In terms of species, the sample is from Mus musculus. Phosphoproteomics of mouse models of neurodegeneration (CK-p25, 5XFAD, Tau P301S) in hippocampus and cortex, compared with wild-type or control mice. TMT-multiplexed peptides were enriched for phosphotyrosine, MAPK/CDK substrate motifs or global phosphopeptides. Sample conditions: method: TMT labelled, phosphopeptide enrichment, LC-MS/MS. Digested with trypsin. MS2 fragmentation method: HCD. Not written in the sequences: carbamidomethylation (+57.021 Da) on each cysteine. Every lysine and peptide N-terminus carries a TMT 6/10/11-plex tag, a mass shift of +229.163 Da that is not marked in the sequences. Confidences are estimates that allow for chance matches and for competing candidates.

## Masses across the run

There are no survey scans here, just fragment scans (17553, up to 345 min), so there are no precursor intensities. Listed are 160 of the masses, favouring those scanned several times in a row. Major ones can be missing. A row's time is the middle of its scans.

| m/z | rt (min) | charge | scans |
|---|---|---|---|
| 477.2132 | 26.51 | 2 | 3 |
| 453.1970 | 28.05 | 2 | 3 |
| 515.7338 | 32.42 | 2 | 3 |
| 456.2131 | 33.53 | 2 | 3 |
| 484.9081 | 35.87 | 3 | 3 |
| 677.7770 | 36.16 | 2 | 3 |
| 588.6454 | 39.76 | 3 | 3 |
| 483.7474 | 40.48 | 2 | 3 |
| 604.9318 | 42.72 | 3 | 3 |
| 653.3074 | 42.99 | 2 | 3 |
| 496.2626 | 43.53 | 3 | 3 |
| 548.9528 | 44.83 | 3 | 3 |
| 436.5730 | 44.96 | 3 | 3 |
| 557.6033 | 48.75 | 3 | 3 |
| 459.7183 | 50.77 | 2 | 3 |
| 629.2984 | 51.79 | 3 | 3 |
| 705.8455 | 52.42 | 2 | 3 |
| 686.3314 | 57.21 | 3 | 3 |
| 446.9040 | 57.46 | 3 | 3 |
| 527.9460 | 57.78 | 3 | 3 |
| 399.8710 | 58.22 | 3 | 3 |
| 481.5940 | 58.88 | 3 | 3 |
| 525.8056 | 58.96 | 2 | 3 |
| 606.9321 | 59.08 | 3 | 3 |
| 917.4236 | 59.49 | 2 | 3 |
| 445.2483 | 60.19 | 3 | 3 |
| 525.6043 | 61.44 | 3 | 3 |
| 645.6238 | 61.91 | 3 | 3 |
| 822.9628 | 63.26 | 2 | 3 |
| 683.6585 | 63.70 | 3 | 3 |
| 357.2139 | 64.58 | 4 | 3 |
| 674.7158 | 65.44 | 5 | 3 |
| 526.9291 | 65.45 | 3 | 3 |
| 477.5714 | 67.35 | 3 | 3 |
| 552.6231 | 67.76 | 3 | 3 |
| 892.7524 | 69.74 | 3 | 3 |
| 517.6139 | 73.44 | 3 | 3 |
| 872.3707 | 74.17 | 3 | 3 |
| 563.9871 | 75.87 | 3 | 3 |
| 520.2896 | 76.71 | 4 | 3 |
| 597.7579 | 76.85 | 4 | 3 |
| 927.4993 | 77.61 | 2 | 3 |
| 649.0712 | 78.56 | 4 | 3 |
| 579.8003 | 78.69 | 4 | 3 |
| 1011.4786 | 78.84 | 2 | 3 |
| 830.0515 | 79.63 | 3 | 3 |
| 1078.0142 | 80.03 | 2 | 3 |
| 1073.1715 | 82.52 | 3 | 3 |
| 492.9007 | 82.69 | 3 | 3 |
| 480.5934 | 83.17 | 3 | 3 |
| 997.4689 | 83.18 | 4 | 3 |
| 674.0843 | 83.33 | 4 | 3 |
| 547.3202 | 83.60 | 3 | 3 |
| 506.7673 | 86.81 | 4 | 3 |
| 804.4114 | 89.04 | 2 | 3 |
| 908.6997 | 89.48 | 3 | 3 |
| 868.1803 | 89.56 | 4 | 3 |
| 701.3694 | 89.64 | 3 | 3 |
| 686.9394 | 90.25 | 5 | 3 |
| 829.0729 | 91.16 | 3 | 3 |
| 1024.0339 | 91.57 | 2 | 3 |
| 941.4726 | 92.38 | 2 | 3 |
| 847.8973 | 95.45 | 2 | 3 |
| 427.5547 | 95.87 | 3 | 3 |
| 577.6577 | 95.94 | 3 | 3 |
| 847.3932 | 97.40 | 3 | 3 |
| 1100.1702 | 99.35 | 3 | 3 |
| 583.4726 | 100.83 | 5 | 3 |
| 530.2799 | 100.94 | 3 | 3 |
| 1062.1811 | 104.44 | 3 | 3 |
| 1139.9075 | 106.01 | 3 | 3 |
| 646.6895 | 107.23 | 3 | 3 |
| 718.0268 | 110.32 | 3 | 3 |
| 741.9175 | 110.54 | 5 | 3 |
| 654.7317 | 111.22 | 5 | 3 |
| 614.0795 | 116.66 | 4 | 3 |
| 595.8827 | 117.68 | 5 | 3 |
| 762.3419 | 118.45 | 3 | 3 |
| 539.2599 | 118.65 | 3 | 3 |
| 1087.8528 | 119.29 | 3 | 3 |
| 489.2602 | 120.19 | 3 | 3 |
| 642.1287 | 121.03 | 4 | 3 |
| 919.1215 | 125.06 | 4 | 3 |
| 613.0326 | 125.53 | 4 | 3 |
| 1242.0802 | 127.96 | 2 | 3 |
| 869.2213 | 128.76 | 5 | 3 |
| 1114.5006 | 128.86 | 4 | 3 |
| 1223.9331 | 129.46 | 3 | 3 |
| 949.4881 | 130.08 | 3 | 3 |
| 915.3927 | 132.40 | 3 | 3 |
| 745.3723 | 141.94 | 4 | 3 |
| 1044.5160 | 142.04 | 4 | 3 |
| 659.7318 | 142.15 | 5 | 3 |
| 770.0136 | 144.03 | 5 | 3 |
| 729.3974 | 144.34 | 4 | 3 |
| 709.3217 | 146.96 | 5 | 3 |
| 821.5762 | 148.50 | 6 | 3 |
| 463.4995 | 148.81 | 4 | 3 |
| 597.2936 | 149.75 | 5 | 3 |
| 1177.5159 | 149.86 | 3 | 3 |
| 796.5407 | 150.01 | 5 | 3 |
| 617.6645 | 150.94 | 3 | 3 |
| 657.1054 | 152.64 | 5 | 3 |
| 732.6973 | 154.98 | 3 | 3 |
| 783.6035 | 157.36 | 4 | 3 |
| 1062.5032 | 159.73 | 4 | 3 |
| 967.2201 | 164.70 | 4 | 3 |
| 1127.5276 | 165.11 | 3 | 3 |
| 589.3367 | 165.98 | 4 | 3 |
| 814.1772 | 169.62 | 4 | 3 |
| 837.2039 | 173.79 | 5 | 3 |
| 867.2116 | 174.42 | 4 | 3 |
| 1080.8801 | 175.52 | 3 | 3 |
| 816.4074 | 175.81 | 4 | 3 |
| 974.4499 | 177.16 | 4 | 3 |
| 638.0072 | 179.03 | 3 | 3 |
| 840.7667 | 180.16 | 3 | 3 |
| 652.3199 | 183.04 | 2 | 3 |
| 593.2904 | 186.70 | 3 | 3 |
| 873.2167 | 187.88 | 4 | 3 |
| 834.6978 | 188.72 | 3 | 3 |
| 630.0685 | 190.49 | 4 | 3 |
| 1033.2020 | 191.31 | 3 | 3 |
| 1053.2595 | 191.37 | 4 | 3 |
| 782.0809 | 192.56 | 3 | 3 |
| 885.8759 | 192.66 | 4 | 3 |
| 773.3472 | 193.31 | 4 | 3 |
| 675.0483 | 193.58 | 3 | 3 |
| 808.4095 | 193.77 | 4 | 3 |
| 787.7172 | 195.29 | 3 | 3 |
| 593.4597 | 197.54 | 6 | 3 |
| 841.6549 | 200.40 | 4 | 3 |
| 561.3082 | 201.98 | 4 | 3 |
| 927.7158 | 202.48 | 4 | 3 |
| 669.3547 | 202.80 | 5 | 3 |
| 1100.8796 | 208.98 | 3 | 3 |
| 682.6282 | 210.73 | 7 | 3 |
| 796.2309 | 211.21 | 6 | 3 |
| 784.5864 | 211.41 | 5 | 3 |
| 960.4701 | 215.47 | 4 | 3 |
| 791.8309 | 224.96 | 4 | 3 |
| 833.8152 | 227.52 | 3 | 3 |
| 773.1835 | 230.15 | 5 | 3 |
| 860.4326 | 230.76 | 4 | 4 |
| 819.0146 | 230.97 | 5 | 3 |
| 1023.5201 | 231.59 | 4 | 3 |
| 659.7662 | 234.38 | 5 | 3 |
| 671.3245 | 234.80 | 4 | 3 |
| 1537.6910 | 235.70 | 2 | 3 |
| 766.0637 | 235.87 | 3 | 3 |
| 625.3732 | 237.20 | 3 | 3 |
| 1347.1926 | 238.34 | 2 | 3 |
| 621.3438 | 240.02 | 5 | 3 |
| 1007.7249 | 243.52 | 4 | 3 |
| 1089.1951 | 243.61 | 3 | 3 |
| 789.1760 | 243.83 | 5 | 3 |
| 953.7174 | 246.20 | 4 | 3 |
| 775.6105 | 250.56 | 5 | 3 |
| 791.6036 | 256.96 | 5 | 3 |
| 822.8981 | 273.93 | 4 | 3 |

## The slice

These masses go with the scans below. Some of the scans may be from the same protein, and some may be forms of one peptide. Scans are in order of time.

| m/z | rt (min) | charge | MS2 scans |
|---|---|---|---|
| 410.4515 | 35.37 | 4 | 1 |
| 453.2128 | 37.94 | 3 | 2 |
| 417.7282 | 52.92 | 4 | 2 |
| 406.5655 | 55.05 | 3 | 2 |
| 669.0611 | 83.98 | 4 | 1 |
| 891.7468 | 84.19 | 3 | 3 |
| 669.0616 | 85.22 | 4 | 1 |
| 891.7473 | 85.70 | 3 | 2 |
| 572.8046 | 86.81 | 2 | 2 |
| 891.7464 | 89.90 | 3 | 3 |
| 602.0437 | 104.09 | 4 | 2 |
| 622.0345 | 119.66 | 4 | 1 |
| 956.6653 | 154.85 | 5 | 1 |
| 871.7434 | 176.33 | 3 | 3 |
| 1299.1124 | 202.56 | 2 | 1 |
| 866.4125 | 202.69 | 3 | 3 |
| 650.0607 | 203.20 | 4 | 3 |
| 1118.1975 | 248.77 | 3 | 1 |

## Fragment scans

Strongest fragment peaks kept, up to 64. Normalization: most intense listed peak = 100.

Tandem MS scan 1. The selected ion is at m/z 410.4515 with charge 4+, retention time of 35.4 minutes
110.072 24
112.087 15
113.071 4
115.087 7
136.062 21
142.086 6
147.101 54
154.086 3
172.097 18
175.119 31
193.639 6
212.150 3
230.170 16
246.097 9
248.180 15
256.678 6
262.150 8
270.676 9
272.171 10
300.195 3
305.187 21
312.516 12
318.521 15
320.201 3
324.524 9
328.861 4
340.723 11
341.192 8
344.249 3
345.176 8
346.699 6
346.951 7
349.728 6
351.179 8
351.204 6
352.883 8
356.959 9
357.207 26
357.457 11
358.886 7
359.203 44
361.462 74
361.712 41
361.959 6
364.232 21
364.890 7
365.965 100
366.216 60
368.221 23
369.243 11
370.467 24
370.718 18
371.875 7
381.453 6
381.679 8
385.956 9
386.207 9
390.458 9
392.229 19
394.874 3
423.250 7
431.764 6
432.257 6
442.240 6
ID: RPGS[+79.9663]VHRT[+79.9663]PSR, high, 98%
Fragment annotation: y1 +R = 175.119, y2 +S = 262.150, y3 +P = 359.203, b1²⁺ +R = 193.639, b3²⁺ +PG = 270.676, y3-H2O = 341.192, y4-H3PO4 = 442.240, b4-H3PO4²⁺ = 305.187, b6-H3PO4²⁺ = 423.250, precursor-H3PO4⁴⁺ = 385.956, imm. H = 110.072, imm. R-NH3 = 112.087, tag ion = 230.170, precursor-H3PO4⁴⁺ isotope = 386.207

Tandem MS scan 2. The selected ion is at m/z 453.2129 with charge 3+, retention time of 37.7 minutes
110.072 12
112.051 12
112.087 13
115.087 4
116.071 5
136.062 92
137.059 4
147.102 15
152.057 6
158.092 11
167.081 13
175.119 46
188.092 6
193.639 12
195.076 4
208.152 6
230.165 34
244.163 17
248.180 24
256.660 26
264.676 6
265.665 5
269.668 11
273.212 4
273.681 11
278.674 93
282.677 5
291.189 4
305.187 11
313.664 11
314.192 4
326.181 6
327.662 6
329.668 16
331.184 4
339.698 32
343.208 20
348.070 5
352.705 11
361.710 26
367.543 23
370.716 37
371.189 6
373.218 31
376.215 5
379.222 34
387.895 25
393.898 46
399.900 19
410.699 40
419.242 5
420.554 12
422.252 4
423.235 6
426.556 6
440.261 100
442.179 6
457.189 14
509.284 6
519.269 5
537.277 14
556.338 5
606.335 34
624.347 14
ID: RTS[+79.9663]PS[+79.9663]PPAR, fairly high, 95%
Fragment annotation: y1 +R = 175.119, y3 +PA = 343.208, y4 +P = 440.261, b1²⁺ +R = 193.639, b2²⁺ +T = 244.163, b3²⁺ +S[+79.9663] = 327.662, y1-NH3 = 158.092, y3-NH3 = 326.181, y4-H2O = 422.252, y4-NH3 = 423.235, y5-H3PO4 = 509.284, y6-H3PO4 = 606.335, b3-H3PO4 = 556.338, b3-H3PO4²⁺ = 278.674, b5-H3PO4²⁺ = 410.699, precursor-H3PO4³⁺ = 420.554, imm. R-NH3 = 112.087

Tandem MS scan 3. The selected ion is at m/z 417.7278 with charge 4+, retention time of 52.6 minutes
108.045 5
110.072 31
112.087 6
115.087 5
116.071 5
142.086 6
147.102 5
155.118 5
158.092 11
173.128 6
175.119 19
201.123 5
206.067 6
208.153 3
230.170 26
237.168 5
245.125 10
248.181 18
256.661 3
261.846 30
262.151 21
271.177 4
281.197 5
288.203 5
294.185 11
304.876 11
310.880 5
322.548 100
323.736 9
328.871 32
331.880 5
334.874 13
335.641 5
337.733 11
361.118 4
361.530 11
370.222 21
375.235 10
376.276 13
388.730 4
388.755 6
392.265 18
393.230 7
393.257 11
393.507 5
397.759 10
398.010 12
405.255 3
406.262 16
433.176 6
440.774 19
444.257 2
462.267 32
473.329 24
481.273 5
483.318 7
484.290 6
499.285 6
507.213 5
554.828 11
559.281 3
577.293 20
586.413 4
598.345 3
ID: KSHS[+79.9663]LDSLSR, fairly high, 95%
Fragment annotation: y1 +R = 175.119, y2 +S = 262.151, y3 +L = 375.235, y4 +S = 462.267, y5 +D = 577.293, b2²⁺ +KS = 337.733, b3²⁺ +H = 406.262, b3³⁺ = 271.177, y1-NH3 = 158.092, y2-NH3 = 245.125, y4-H2O = 444.257, y5-H2O = 559.281, b4-H3PO4²⁺ = 440.774, b6-H3PO4²⁺ = 554.828, b7-H3PO4²⁺ = 598.345, precursor-H3PO4⁴⁺ = 393.230, imm. H = 110.072, imm. R-NH3 = 112.087, tag ion = 230.170

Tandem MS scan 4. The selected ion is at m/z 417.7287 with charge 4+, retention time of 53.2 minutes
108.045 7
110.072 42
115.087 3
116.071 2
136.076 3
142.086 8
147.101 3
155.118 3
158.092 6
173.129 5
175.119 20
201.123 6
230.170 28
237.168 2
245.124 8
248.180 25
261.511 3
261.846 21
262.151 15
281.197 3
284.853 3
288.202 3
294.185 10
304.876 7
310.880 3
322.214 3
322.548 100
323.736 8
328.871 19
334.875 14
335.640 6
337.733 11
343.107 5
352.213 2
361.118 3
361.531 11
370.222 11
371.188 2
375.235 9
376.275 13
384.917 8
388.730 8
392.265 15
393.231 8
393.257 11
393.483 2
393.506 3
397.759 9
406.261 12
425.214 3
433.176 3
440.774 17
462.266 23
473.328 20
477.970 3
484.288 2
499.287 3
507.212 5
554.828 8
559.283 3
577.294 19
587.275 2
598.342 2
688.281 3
Same precursor as scan 3. Shared peaks include scan 3's b2²⁺, b3²⁺, y1, y2, y3, y4 and y5.
ID: KSHS[+79.9663]LDSLSR, fairly high, 95%
Fragment annotation: y1 +R = 175.119, y2 +S = 262.151, y3 +L = 375.235, y4 +S = 462.266, y5 +D = 577.294, b2²⁺ +KS = 337.733, b3²⁺ +H = 406.261, y1-NH3 = 158.092, y2-NH3 = 245.124, y5-H2O = 559.283, b4-H3PO4²⁺ = 440.774, b6-H3PO4²⁺ = 554.828, b7-H3PO4²⁺ = 598.342, precursor-H3PO4⁴⁺ = 393.231, imm. H = 110.072, tag ion = 230.170, precursor-H3PO4⁴⁺ isotope = 393.483

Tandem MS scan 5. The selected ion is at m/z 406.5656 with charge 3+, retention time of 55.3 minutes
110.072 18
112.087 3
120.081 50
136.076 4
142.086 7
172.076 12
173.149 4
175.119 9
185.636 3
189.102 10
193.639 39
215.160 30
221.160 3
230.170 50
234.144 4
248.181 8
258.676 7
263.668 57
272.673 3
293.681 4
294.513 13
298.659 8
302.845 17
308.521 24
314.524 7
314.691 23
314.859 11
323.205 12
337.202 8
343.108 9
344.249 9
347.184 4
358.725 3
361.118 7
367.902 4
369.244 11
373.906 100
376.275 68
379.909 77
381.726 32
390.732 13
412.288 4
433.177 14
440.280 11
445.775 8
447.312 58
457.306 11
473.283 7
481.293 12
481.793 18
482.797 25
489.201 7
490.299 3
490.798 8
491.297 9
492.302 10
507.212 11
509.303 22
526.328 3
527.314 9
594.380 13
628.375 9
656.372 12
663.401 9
ID: RASAGEIER, fairly high, 90%
Fragment annotation: y1 +R = 175.119, b1²⁺ +R = 193.639, b2 +A = 457.306, b3²⁺ +S = 272.673, b2-NH3 = 440.280, b3-H2O = 526.328, b3-NH3 = 527.314, b3-H2O²⁺ = 263.668, imm. R-NH3 = 112.087, tag ion = 230.170

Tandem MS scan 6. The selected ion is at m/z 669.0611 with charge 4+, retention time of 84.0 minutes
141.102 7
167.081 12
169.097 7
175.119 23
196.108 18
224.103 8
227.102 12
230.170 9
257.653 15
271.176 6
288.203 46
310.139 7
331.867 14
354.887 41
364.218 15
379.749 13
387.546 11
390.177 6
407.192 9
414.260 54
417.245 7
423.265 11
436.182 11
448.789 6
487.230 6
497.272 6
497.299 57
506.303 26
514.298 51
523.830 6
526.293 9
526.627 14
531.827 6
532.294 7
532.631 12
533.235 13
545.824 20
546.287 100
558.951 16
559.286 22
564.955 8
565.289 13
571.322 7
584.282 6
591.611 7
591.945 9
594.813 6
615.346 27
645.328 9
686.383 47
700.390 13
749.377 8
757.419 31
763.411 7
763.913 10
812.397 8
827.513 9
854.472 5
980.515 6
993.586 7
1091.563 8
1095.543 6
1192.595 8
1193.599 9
ID: YY[+79.9663]LRVSTVTTHS[+79.9663]SDSEVPSR, very low, 10%; YY[+79.9663]LRVSTVTTHSS[+79.9663]DSEVPSR, very low, 10%; YY[+79.9663]LRVSTVTT[+79.9663]HSSDSEVPSR, very low, 5%; YY[+79.9663]LRVSTVT[+79.9663]THSSDSEVPSR, very low, 5%
The doubt is over which residue is modified.
Fragment annotation under the best match: y1 +R = 175.119, b6 = 1091.563, b6²⁺ = 546.287, b7 +T = 1192.595, tag ion = 230.170, b7 isotope = 1193.599

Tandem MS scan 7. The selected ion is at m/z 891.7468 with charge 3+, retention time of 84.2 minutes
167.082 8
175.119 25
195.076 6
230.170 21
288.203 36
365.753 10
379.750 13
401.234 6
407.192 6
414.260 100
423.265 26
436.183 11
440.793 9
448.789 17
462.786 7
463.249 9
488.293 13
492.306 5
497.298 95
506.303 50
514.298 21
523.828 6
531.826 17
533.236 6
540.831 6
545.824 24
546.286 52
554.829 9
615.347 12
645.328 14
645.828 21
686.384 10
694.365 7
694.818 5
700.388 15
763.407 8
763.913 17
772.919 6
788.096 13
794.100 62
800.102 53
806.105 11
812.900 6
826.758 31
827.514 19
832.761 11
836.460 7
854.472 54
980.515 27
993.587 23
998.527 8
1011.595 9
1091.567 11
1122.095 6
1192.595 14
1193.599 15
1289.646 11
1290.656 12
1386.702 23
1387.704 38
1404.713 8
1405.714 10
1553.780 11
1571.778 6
ID: YYLRVS[+79.9663]TVTTHS[+79.9663]SDSEVPSR, very low, 15%; YYLRVS[+79.9663]TVTT[+79.9663]HSSDSEVPSR, very low, 15%; YYLRVS[+79.9663]TVT[+79.9663]THSSDSEVPSR, very low, 10%; YYLRVS[+79.9663]TVTTHSS[+79.9663]DSEVPSR, very low, 10%
The doubt is over which residue is modified.
Fragment annotation under the best match: y1 +R = 175.119, b5²⁺ = 462.786, b6 +S[+79.9663] = 1091.567, b6²⁺ = 546.286, b7 +T = 1192.595, b6-H3PO4 = 993.587, b6-H3PO4²⁺ = 497.298, b7 isotope = 1193.599

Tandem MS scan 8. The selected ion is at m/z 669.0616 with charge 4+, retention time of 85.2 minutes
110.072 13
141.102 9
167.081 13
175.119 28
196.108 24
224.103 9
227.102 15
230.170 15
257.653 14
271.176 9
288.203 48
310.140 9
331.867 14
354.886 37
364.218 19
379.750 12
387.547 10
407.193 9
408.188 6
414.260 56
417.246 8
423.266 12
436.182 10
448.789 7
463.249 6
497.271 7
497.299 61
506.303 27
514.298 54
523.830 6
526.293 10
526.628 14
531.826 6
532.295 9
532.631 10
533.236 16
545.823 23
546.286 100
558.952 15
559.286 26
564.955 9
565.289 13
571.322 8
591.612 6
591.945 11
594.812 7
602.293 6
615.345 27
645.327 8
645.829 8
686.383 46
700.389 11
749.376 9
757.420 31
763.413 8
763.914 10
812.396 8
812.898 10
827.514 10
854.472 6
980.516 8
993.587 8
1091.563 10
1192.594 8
ID: YY[+79.9663]LRVSTVTTHS[+79.9663]SDSEVPSR, very low, 10%; YY[+79.9663]LRVSTVTTHSS[+79.9663]DSEVPSR, very low, 10%; YY[+79.9663]LRVSTVTT[+79.9663]HSSDSEVPSR, very low, 5%; YY[+79.9663]LRVSTVT[+79.9663]THSSDSEVPSR, very low, 5%
The doubt is over which residue is modified.
Fragment annotation under the best match: y1 +R = 175.119, b6 = 1091.563, b6²⁺ = 546.286, b7 +T = 1192.594, imm. H = 110.072, tag ion = 230.170

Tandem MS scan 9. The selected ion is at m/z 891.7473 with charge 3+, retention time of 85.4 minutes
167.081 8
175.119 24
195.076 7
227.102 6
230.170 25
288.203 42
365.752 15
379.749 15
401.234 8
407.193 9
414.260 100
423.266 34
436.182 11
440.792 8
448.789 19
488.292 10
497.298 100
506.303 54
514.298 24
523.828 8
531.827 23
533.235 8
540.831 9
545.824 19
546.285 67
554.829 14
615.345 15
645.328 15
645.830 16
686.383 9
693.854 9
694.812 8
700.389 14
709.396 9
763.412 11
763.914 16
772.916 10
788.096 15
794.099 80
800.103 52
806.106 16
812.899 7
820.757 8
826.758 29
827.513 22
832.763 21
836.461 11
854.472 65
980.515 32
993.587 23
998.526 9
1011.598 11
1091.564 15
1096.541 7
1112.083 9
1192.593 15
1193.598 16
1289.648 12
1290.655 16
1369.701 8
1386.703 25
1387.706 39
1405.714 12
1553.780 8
ID: YY[+79.9663]LRVSTVTTHS[+79.9663]SDSEVPSR, very low, 10%; YY[+79.9663]LRVSTVTTHSS[+79.9663]DSEVPSR, very low, 5%; YY[+79.9663]LRVSTVTT[+79.9663]HSSDSEVPSR, very low, 5%; YYLRVS[+79.9663]TVTTHS[+79.9663]SDSEVPSR, very low, 5%
The doubt is over which residue is modified.
Fragment annotation under the best match: y1 +R = 175.119, b6 = 1091.564, b6²⁺ = 546.285, b7 +T = 1192.593, tag ion = 230.170, b7 isotope = 1193.598

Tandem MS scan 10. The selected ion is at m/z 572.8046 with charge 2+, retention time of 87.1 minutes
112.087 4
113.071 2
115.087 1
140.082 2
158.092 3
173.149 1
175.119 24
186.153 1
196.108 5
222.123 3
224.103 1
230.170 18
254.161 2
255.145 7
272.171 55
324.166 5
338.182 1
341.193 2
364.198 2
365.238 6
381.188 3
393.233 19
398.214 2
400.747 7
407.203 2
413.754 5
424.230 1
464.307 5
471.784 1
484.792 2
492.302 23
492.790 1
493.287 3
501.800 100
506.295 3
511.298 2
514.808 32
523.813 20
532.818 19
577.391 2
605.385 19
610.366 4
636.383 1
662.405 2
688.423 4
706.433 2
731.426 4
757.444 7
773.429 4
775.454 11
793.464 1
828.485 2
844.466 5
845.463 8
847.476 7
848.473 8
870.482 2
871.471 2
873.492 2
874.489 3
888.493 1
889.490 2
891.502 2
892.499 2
ID: YVLTS[+79.9663]PR, high, 99%
Fragment annotation: y1 +R = 175.119, y2 +P = 272.171, b1 +Y = 393.233, b2 +V = 492.302, b3 +L = 605.385, b4 +T = 706.433, y1-NH3 = 158.092, y2-H2O = 254.161, y2-NH3 = 255.145, y3-H3PO4 = 341.193, b4-H2O = 688.423, b5-H3PO4 = 775.454, a1 = 365.238, a2 = 464.307, a3 = 577.391, precursor-H3PO4²⁺ = 523.813, imm. R-NH3 = 112.087, tag ion = 230.170

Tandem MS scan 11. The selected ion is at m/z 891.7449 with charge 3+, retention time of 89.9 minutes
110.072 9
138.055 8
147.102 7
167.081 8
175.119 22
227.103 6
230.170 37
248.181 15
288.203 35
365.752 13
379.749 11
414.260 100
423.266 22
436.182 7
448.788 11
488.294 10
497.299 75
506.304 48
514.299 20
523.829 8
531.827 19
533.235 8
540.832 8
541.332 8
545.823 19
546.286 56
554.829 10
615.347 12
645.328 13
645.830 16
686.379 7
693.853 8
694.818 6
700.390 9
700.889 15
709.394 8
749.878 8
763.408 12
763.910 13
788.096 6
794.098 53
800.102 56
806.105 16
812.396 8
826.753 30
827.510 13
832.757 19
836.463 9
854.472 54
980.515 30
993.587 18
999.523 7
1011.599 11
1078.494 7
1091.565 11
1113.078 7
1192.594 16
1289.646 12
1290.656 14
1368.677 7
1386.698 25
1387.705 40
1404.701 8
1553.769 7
ID: YY[+79.9663]LRVSTVTTHS[+79.9663]SDSEVPSR, very low, 10%; YYLRVS[+79.9663]TVTTHS[+79.9663]SDSEVPSR, very low, 5%; YY[+79.9663]LRVSTVTTHSS[+79.9663]DSEVPSR, very low, 5%; YYLRVS[+79.9663]TVTT[+79.9663]HSSDSEVPSR, very low, 5%
The doubt is over which residue is modified.
Fragment annotation under the best match: y1 +R = 175.119, b6 = 1091.565, b6²⁺ = 546.286, b7 +T = 1192.594, imm. H = 110.072, tag ion = 230.170

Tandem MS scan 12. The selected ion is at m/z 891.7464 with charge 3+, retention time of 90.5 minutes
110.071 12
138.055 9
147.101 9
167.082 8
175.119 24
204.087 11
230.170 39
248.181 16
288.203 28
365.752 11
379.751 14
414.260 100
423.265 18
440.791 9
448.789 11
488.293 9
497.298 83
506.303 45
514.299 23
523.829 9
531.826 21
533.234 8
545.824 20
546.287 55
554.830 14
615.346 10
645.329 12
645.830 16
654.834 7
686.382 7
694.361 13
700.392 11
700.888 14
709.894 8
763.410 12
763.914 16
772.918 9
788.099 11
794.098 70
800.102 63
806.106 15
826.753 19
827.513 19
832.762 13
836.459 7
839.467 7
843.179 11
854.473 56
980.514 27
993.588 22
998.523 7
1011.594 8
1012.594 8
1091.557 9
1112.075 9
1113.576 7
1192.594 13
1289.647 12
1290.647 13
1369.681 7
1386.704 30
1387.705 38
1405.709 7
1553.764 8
ID: YY[+79.9663]LRVSTVTTHS[+79.9663]SDSEVPSR, very low, 10%; YY[+79.9663]LRVSTVTTHSS[+79.9663]DSEVPSR, very low, 5%; YYLRVS[+79.9663]TVTTHS[+79.9663]SDSEVPSR, very low, 5%; YYLRVS[+79.9663]TVTT[+79.9663]HSSDSEVPSR, very low, 5%
The doubt is over which residue is modified.
Fragment annotation under the best match: y1 +R = 175.119, b6 = 1091.557, b6²⁺ = 546.287, b7 +T = 1192.594, imm. H = 110.071, tag ion = 230.170

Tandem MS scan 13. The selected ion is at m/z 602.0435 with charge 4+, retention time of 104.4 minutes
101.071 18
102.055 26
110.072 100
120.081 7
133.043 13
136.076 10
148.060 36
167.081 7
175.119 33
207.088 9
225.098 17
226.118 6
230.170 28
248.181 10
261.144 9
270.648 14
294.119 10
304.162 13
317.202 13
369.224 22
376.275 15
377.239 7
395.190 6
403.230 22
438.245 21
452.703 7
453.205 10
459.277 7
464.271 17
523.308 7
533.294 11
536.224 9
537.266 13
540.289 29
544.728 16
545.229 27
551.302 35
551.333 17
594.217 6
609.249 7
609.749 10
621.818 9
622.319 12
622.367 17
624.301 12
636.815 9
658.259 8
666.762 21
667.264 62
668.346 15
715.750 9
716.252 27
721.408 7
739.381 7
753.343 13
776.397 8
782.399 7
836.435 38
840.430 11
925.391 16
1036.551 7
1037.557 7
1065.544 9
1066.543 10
ID: SFSLGDLSHS[+79.9663]PQTAQHVER, fairly high, 95%
Fragment annotation: y1 +R = 175.119, y2 +E = 304.162, y3 +V = 403.230, y4 +H = 540.289, y4²⁺ = 270.648, y5 +Q = 668.346, y6 +A = 739.381, y7 +T = 840.430, y9 +PQ = 1065.544, b1 +S = 317.202, b2 +F = 464.271, b3 +S = 551.302, b5 +LG = 721.408, b6 +D = 836.435, b8 +LS = 1036.551, b3-H2O = 533.294, b10-H3PO4²⁺ = 621.818, a3 = 523.308, imm. Q = 101.071, imm. E = 102.055, imm. H = 110.072, imm. F = 120.081, tag ion = 230.170, b10-H3PO4²⁺ isotope = 622.319, b8 isotope = 1037.557, y9 isotope = 1066.543

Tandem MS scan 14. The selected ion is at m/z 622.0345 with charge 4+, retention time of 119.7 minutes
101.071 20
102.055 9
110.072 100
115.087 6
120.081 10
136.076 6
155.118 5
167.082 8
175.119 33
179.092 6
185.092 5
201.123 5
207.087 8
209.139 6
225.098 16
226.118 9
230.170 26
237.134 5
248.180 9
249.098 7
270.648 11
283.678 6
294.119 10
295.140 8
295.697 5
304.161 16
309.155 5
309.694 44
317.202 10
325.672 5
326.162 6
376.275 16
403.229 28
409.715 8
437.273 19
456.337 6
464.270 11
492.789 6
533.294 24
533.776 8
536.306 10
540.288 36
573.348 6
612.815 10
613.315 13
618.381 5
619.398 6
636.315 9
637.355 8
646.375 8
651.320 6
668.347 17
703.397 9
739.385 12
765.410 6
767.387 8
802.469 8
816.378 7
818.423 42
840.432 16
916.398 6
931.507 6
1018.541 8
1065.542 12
Compared with scan 13, the neutral mass is about 79.96 Da heavier. Shared peaks include that scan's y2, y3, y4, y4²⁺, y5, y6, y7 and y9. Moved by the same mass: that scan's b6 to 916.398.
ID: SFS[+79.9663]LGDLSHS[+79.9663]PQTAQHVER, high, 98%
Fragment annotation: y1 +R = 175.119, y2 +E = 304.161, y3 +V = 403.229, y4 +H = 540.288, y4²⁺ = 270.648, y5 +Q = 668.347, y6 +A = 739.385, y7 +T = 840.432, y9 +PQ = 1065.542, b1 +S = 317.202, b2 +F = 464.270, b6 = 916.398, y5-NH3 = 651.320, y5-H2O²⁺ = 325.672, y5-NH3²⁺ = 326.162, y11-H3PO4²⁺ = 636.315, b3-H3PO4 = 533.294, b4-H3PO4 = 646.375, b5-H3PO4 = 703.397, b6-H3PO4 = 818.423, b7-H3PO4 = 931.507, b8-H3PO4 = 1018.541, int. LS = 201.123, int. SH-H2O = 207.087, int. HV-CO = 209.139, int. SH = 225.098, int. PQ = 226.118, int. HV = 237.134, imm. Q = 101.071, imm. E = 102.055, imm. H = 110.072, imm. F = 120.081, tag ion = 230.170

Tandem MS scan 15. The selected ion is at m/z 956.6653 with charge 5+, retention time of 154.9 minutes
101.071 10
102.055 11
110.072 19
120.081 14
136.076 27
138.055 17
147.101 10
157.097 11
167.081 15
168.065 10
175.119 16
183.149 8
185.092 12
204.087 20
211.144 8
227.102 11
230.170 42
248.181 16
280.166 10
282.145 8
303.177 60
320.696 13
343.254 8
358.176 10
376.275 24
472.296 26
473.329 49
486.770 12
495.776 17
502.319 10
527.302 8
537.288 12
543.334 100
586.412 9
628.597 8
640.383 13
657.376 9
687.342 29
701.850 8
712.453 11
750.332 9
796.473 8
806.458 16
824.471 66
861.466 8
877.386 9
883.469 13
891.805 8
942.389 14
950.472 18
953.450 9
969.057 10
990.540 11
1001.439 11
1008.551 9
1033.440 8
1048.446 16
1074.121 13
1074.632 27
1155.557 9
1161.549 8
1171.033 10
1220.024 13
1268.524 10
ID: LEAPPSPSLGSGLGSKPLPPYPT[+79.9663]EPSSPERS[+79.9663]PPS[+79.9663]PATDQR, low, 50%; LEAPPSPSLGSGLGSKPLPPY[+79.9663]PTEPSSPERS[+79.9663]PPS[+79.9663]PATDQR, very low, 30%
The doubt is over which residue is modified.
Fragment annotation under the best match: y1 +R = 175.119, y2 +Q = 303.177, y6 = 687.342, y9 +PPS[+79.9663] = 1048.446, b1 +L = 343.254, b2 +E = 472.296, b3 +A = 543.334, b4 +P = 640.383, b6 +PS = 824.471, b8 +PS = 1008.551, b16²⁺ = 969.057, b18²⁺ +PL = 1074.121, y9-H3PO4 = 950.472, y13-H3PO4²⁺ = 750.332, b6-H2O = 806.458, b8-H2O = 990.540, a6 = 796.473, int. PS-CO = 157.097, int. PS-H2O = 167.081, int. PL-CO = 183.149, int. PS = 185.092, int. PL = 211.144, int. EP = 227.102, int. PPS = 282.145, int. PPY = 358.176, int. GSK = 502.319, imm. Q = 101.071, imm. E = 102.055, imm. Y = 136.076, tag ion = 230.170, b18²⁺ isotope = 1074.632

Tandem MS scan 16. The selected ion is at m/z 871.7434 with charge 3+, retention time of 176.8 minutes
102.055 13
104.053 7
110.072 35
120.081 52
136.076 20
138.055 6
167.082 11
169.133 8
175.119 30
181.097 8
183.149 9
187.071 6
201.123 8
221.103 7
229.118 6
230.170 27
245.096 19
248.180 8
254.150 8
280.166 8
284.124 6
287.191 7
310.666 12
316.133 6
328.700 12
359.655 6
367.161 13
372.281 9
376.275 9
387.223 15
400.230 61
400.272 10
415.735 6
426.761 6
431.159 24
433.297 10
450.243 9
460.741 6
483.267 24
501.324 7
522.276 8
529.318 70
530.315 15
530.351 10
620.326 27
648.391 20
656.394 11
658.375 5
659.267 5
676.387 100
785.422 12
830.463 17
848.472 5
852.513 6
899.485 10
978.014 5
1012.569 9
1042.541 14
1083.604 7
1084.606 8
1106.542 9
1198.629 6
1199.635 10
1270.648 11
ID: GIEFPM[+15.9949]ADLDALS[+79.9663]PIHT[+79.9663]PQR, high, 99%
Fragment annotation: y1 +R = 175.119, y3 +PQ = 400.230, y5²⁺ +HT[+79.9663] = 359.655, b1 +G = 287.191, b2 +I = 400.272, b3 +E = 529.318, b4 +F = 676.387, b8 = 1106.542, y4-H3PO4 = 483.267, y5-H3PO4 = 620.326, y5-H3PO4²⁺ = 310.666, y7-H3PO4 = 830.463, y7-H3PO4²⁺ = 415.735, b4-H2O = 658.375, b8-CH4SO = 1042.541, b10-CH4SO = 1270.648, a2 = 372.281, a3 = 501.324, a4 = 648.391, int. AD = 187.071, int. DL-CO = 201.123, int. DL = 229.118, int. PM[+15.9949] = 245.096, int. PM[+15.9949]A = 316.133, int. PM[+15.9949]AD = 431.159, int. PM[+15.9949]ADLD = 659.267, imm. E = 102.055, imm. M = 104.053, imm. H = 110.072, imm. F = 120.081, tag ion = 230.170

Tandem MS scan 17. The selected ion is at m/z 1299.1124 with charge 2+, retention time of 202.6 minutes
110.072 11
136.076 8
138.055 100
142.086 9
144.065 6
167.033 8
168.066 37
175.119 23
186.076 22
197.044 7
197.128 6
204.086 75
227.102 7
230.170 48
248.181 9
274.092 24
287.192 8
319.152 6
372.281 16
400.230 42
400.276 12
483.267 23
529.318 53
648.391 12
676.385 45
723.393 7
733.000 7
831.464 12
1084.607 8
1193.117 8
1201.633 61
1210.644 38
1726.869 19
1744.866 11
Compared with scan 16, the neutral mass is about 16.00 Da lighter. Recurring here: that scan's b1, b2, b3, b4, y1 and y3.
ID: GIEFPMADLDALS[+79.9663]PIHT[+79.9663]PQR, fairly high, 90%
Fragment annotation: y1 +R = 175.119, y3 +PQ = 400.230, b1 +G = 287.192, b2 +I = 400.276, b3 +E = 529.318, b4 +F = 676.385, y4-H3PO4 = 483.267, a2 = 372.281, a4 = 648.391, imm. H = 110.072, tag ion = 230.170

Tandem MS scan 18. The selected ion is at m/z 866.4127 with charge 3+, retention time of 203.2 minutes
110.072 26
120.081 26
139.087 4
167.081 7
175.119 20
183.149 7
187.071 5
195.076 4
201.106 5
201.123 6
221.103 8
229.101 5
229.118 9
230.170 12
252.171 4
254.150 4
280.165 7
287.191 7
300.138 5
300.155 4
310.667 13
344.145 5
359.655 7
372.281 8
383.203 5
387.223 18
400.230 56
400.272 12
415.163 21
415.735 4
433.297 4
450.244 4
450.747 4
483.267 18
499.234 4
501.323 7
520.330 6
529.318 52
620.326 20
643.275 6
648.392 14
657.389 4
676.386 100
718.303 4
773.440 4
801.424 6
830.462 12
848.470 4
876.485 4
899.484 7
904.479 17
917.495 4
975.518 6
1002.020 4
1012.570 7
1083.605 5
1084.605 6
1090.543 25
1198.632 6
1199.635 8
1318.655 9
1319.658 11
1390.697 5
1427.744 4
The same neutral mass as scan 17, in a different charge state. The peaks in common include scan 17's b1, b2, b3, b4, y1 and y3.
ID: GIEFPMADLDALS[+79.9663]PIHT[+79.9663]PQR, high, 99%
Fragment annotation: y1 +R = 175.119, y3 +PQ = 400.230, y5 +HT[+79.9663] = 718.303, y5²⁺ = 359.655, b1 +G = 287.191, b2 +I = 400.272, b3 +E = 529.318, b4 +F = 676.386, b5 +P = 773.440, b6 +M = 904.479, b7 +A = 975.518, b8 +D = 1090.543, b10 +LD = 1318.655, y3-NH3 = 383.203, y4-H3PO4 = 483.267, y5-H3PO4 = 620.326, y5-H3PO4²⁺ = 310.667, y7-H3PO4 = 830.462, y7-H3PO4²⁺ = 415.735, y8-H3PO4²⁺ = 499.234, a2 = 372.281, a3 = 501.323, a4 = 648.392, a6 = 876.485, int. AD = 187.071, int. PM-CO = 201.106, int. DL-CO = 201.123, int. PM = 229.101, int. DL = 229.118, int. PMA = 300.138, int. ADL = 300.155, int. DLD = 344.145, int. PMAD = 415.163, int. PMADLD = 643.275, imm. H = 110.072, imm. F = 120.081, tag ion = 230.170, b10 isotope = 1319.658

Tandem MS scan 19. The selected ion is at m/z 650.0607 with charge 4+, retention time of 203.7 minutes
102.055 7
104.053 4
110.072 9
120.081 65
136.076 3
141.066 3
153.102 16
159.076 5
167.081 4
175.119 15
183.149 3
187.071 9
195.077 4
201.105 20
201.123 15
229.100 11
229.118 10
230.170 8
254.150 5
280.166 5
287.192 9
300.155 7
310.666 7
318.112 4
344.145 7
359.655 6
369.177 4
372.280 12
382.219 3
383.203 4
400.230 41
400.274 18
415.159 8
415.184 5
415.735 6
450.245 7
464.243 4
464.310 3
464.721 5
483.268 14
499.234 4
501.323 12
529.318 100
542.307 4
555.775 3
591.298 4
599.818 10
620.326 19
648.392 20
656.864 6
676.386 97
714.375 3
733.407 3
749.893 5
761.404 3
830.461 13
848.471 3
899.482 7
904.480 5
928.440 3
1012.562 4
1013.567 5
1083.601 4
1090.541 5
Same neutral mass as scan 18, in a different charge state. The peaks in common include that scan's b2, b3, b4, b6, b8, y1, y3 and y5²⁺.
ID: GIEFPMADLDALS[+79.9663]PIHT[+79.9663]PQR, high, 99%
Fragment annotation: y1 +R = 175.119, y3 +PQ = 400.230, y5²⁺ +HT[+79.9663] = 359.655, y7 +PI = 928.440, y7²⁺ = 464.721, b1 +G = 287.192, b2 +I = 400.274, b3 +E = 529.318, b4 +F = 676.386, b6 +PM = 904.480, b8 +AD = 1090.541, y3-H2O = 382.219, y3-NH3 = 383.203, y4-H3PO4 = 483.268, y5-H3PO4 = 620.326, y5-H3PO4²⁺ = 310.666, y6-H3PO4 = 733.407, y7-H3PO4 = 830.461, y7-H3PO4²⁺ = 415.735, y8-H3PO4²⁺ = 499.234, y9-H3PO4²⁺ = 555.775, y10-H3PO4²⁺ = 591.298, a2 = 372.280, a3 = 501.323, a4 = 648.392, int. AD-CO = 159.076, int. AD = 187.071, int. PM-CO = 201.105, int. DL-CO = 201.123, int. PM = 229.100, int. DL = 229.118, int. ADL = 300.155, int. MAD = 318.112, int. DLD = 344.145, int. ADLD = 415.184, imm. E = 102.055, imm. M = 104.053, imm. H = 110.072, imm. F = 120.081, tag ion = 230.170

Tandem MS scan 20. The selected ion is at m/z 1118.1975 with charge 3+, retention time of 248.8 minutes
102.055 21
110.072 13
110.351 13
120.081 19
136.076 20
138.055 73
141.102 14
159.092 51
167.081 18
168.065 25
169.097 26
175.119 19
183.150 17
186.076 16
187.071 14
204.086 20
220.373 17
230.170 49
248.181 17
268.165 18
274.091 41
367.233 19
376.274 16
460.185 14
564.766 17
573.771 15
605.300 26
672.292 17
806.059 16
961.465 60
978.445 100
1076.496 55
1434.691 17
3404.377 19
ID: not identified

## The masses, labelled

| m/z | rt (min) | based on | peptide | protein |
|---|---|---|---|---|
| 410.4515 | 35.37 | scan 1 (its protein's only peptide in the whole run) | RPGS[+79.9663]VHRT[+79.9663]PSR | Chrm1 (rests on one peptide) |
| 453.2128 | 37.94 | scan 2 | RTS[+79.9663]PS[+79.9663]PPAR | Ccdc177 |
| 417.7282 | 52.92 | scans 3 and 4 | KSHS[+79.9663]LDSLSR | Ccdc177 |
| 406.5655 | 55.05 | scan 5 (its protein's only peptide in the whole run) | RASAGEIER | Svs6 (rests on one peptide) |
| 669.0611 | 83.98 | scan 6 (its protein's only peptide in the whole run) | YY[+79.9663]LRVSTVTTHS[+79.9663]SDSEVPSR (only a guess) | Clu, if the peptide is right (rests on one peptide) |
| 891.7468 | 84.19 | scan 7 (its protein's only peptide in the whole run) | YYLRVS[+79.9663]TVTTHS[+79.9663]SDSEVPSR (only a guess) | Clu, if the peptide is right (rests on one peptide) |
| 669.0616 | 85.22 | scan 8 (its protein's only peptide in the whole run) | YY[+79.9663]LRVSTVTTHS[+79.9663]SDSEVPSR (only a guess) | Clu, if the peptide is right (rests on one peptide) |
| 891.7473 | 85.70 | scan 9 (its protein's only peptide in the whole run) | YY[+79.9663]LRVSTVTTHS[+79.9663]SDSEVPSR (only a guess) | Clu, if the peptide is right (rests on one peptide) |
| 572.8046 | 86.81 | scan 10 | YVLTS[+79.9663]PR | Ccdc177 |
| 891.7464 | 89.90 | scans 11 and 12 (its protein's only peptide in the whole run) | YY[+79.9663]LRVSTVTTHS[+79.9663]SDSEVPSR (only a guess) | Clu, if the peptide is right (rests on one peptide) |
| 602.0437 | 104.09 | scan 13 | SFSLGDLSHS[+79.9663]PQTAQHVER | Ccdc177 |
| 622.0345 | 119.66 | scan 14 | SFS[+79.9663]LGDLSHS[+79.9663]PQTAQHVER | Ccdc177 |
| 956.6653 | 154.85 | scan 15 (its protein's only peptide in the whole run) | LEAPPSPSLGSGLGSKPLPPYPT[+79.9663]EPSSPERS[+79.9663]PPS[+79.9663]PATDQR (only a guess) | Carmil2, if the peptide is right (rests on one peptide) |
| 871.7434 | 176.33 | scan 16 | GIEFPM[+15.9949]ADLDALS[+79.9663]PIHT[+79.9663]PQR | Tom1l2 |
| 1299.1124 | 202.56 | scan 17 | GIEFPMADLDALS[+79.9663]PIHT[+79.9663]PQR | Tom1l2 |
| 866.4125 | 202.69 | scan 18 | GIEFPMADLDALS[+79.9663]PIHT[+79.9663]PQR | Tom1l2 |
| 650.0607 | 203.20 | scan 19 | GIEFPMADLDALS[+79.9663]PIHT[+79.9663]PQR | Tom1l2 |
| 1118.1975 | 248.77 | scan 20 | unassigned | - |

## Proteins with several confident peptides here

- Scans 2, 3, 4, 10, 13 and 14: 4 peptides of Coiled-coil domain-containing protein 177 (Ccdc177, Q3UHB8). These scans cover residues 86-92, 207-215, 228-237 and 301-319 of its 706 residues.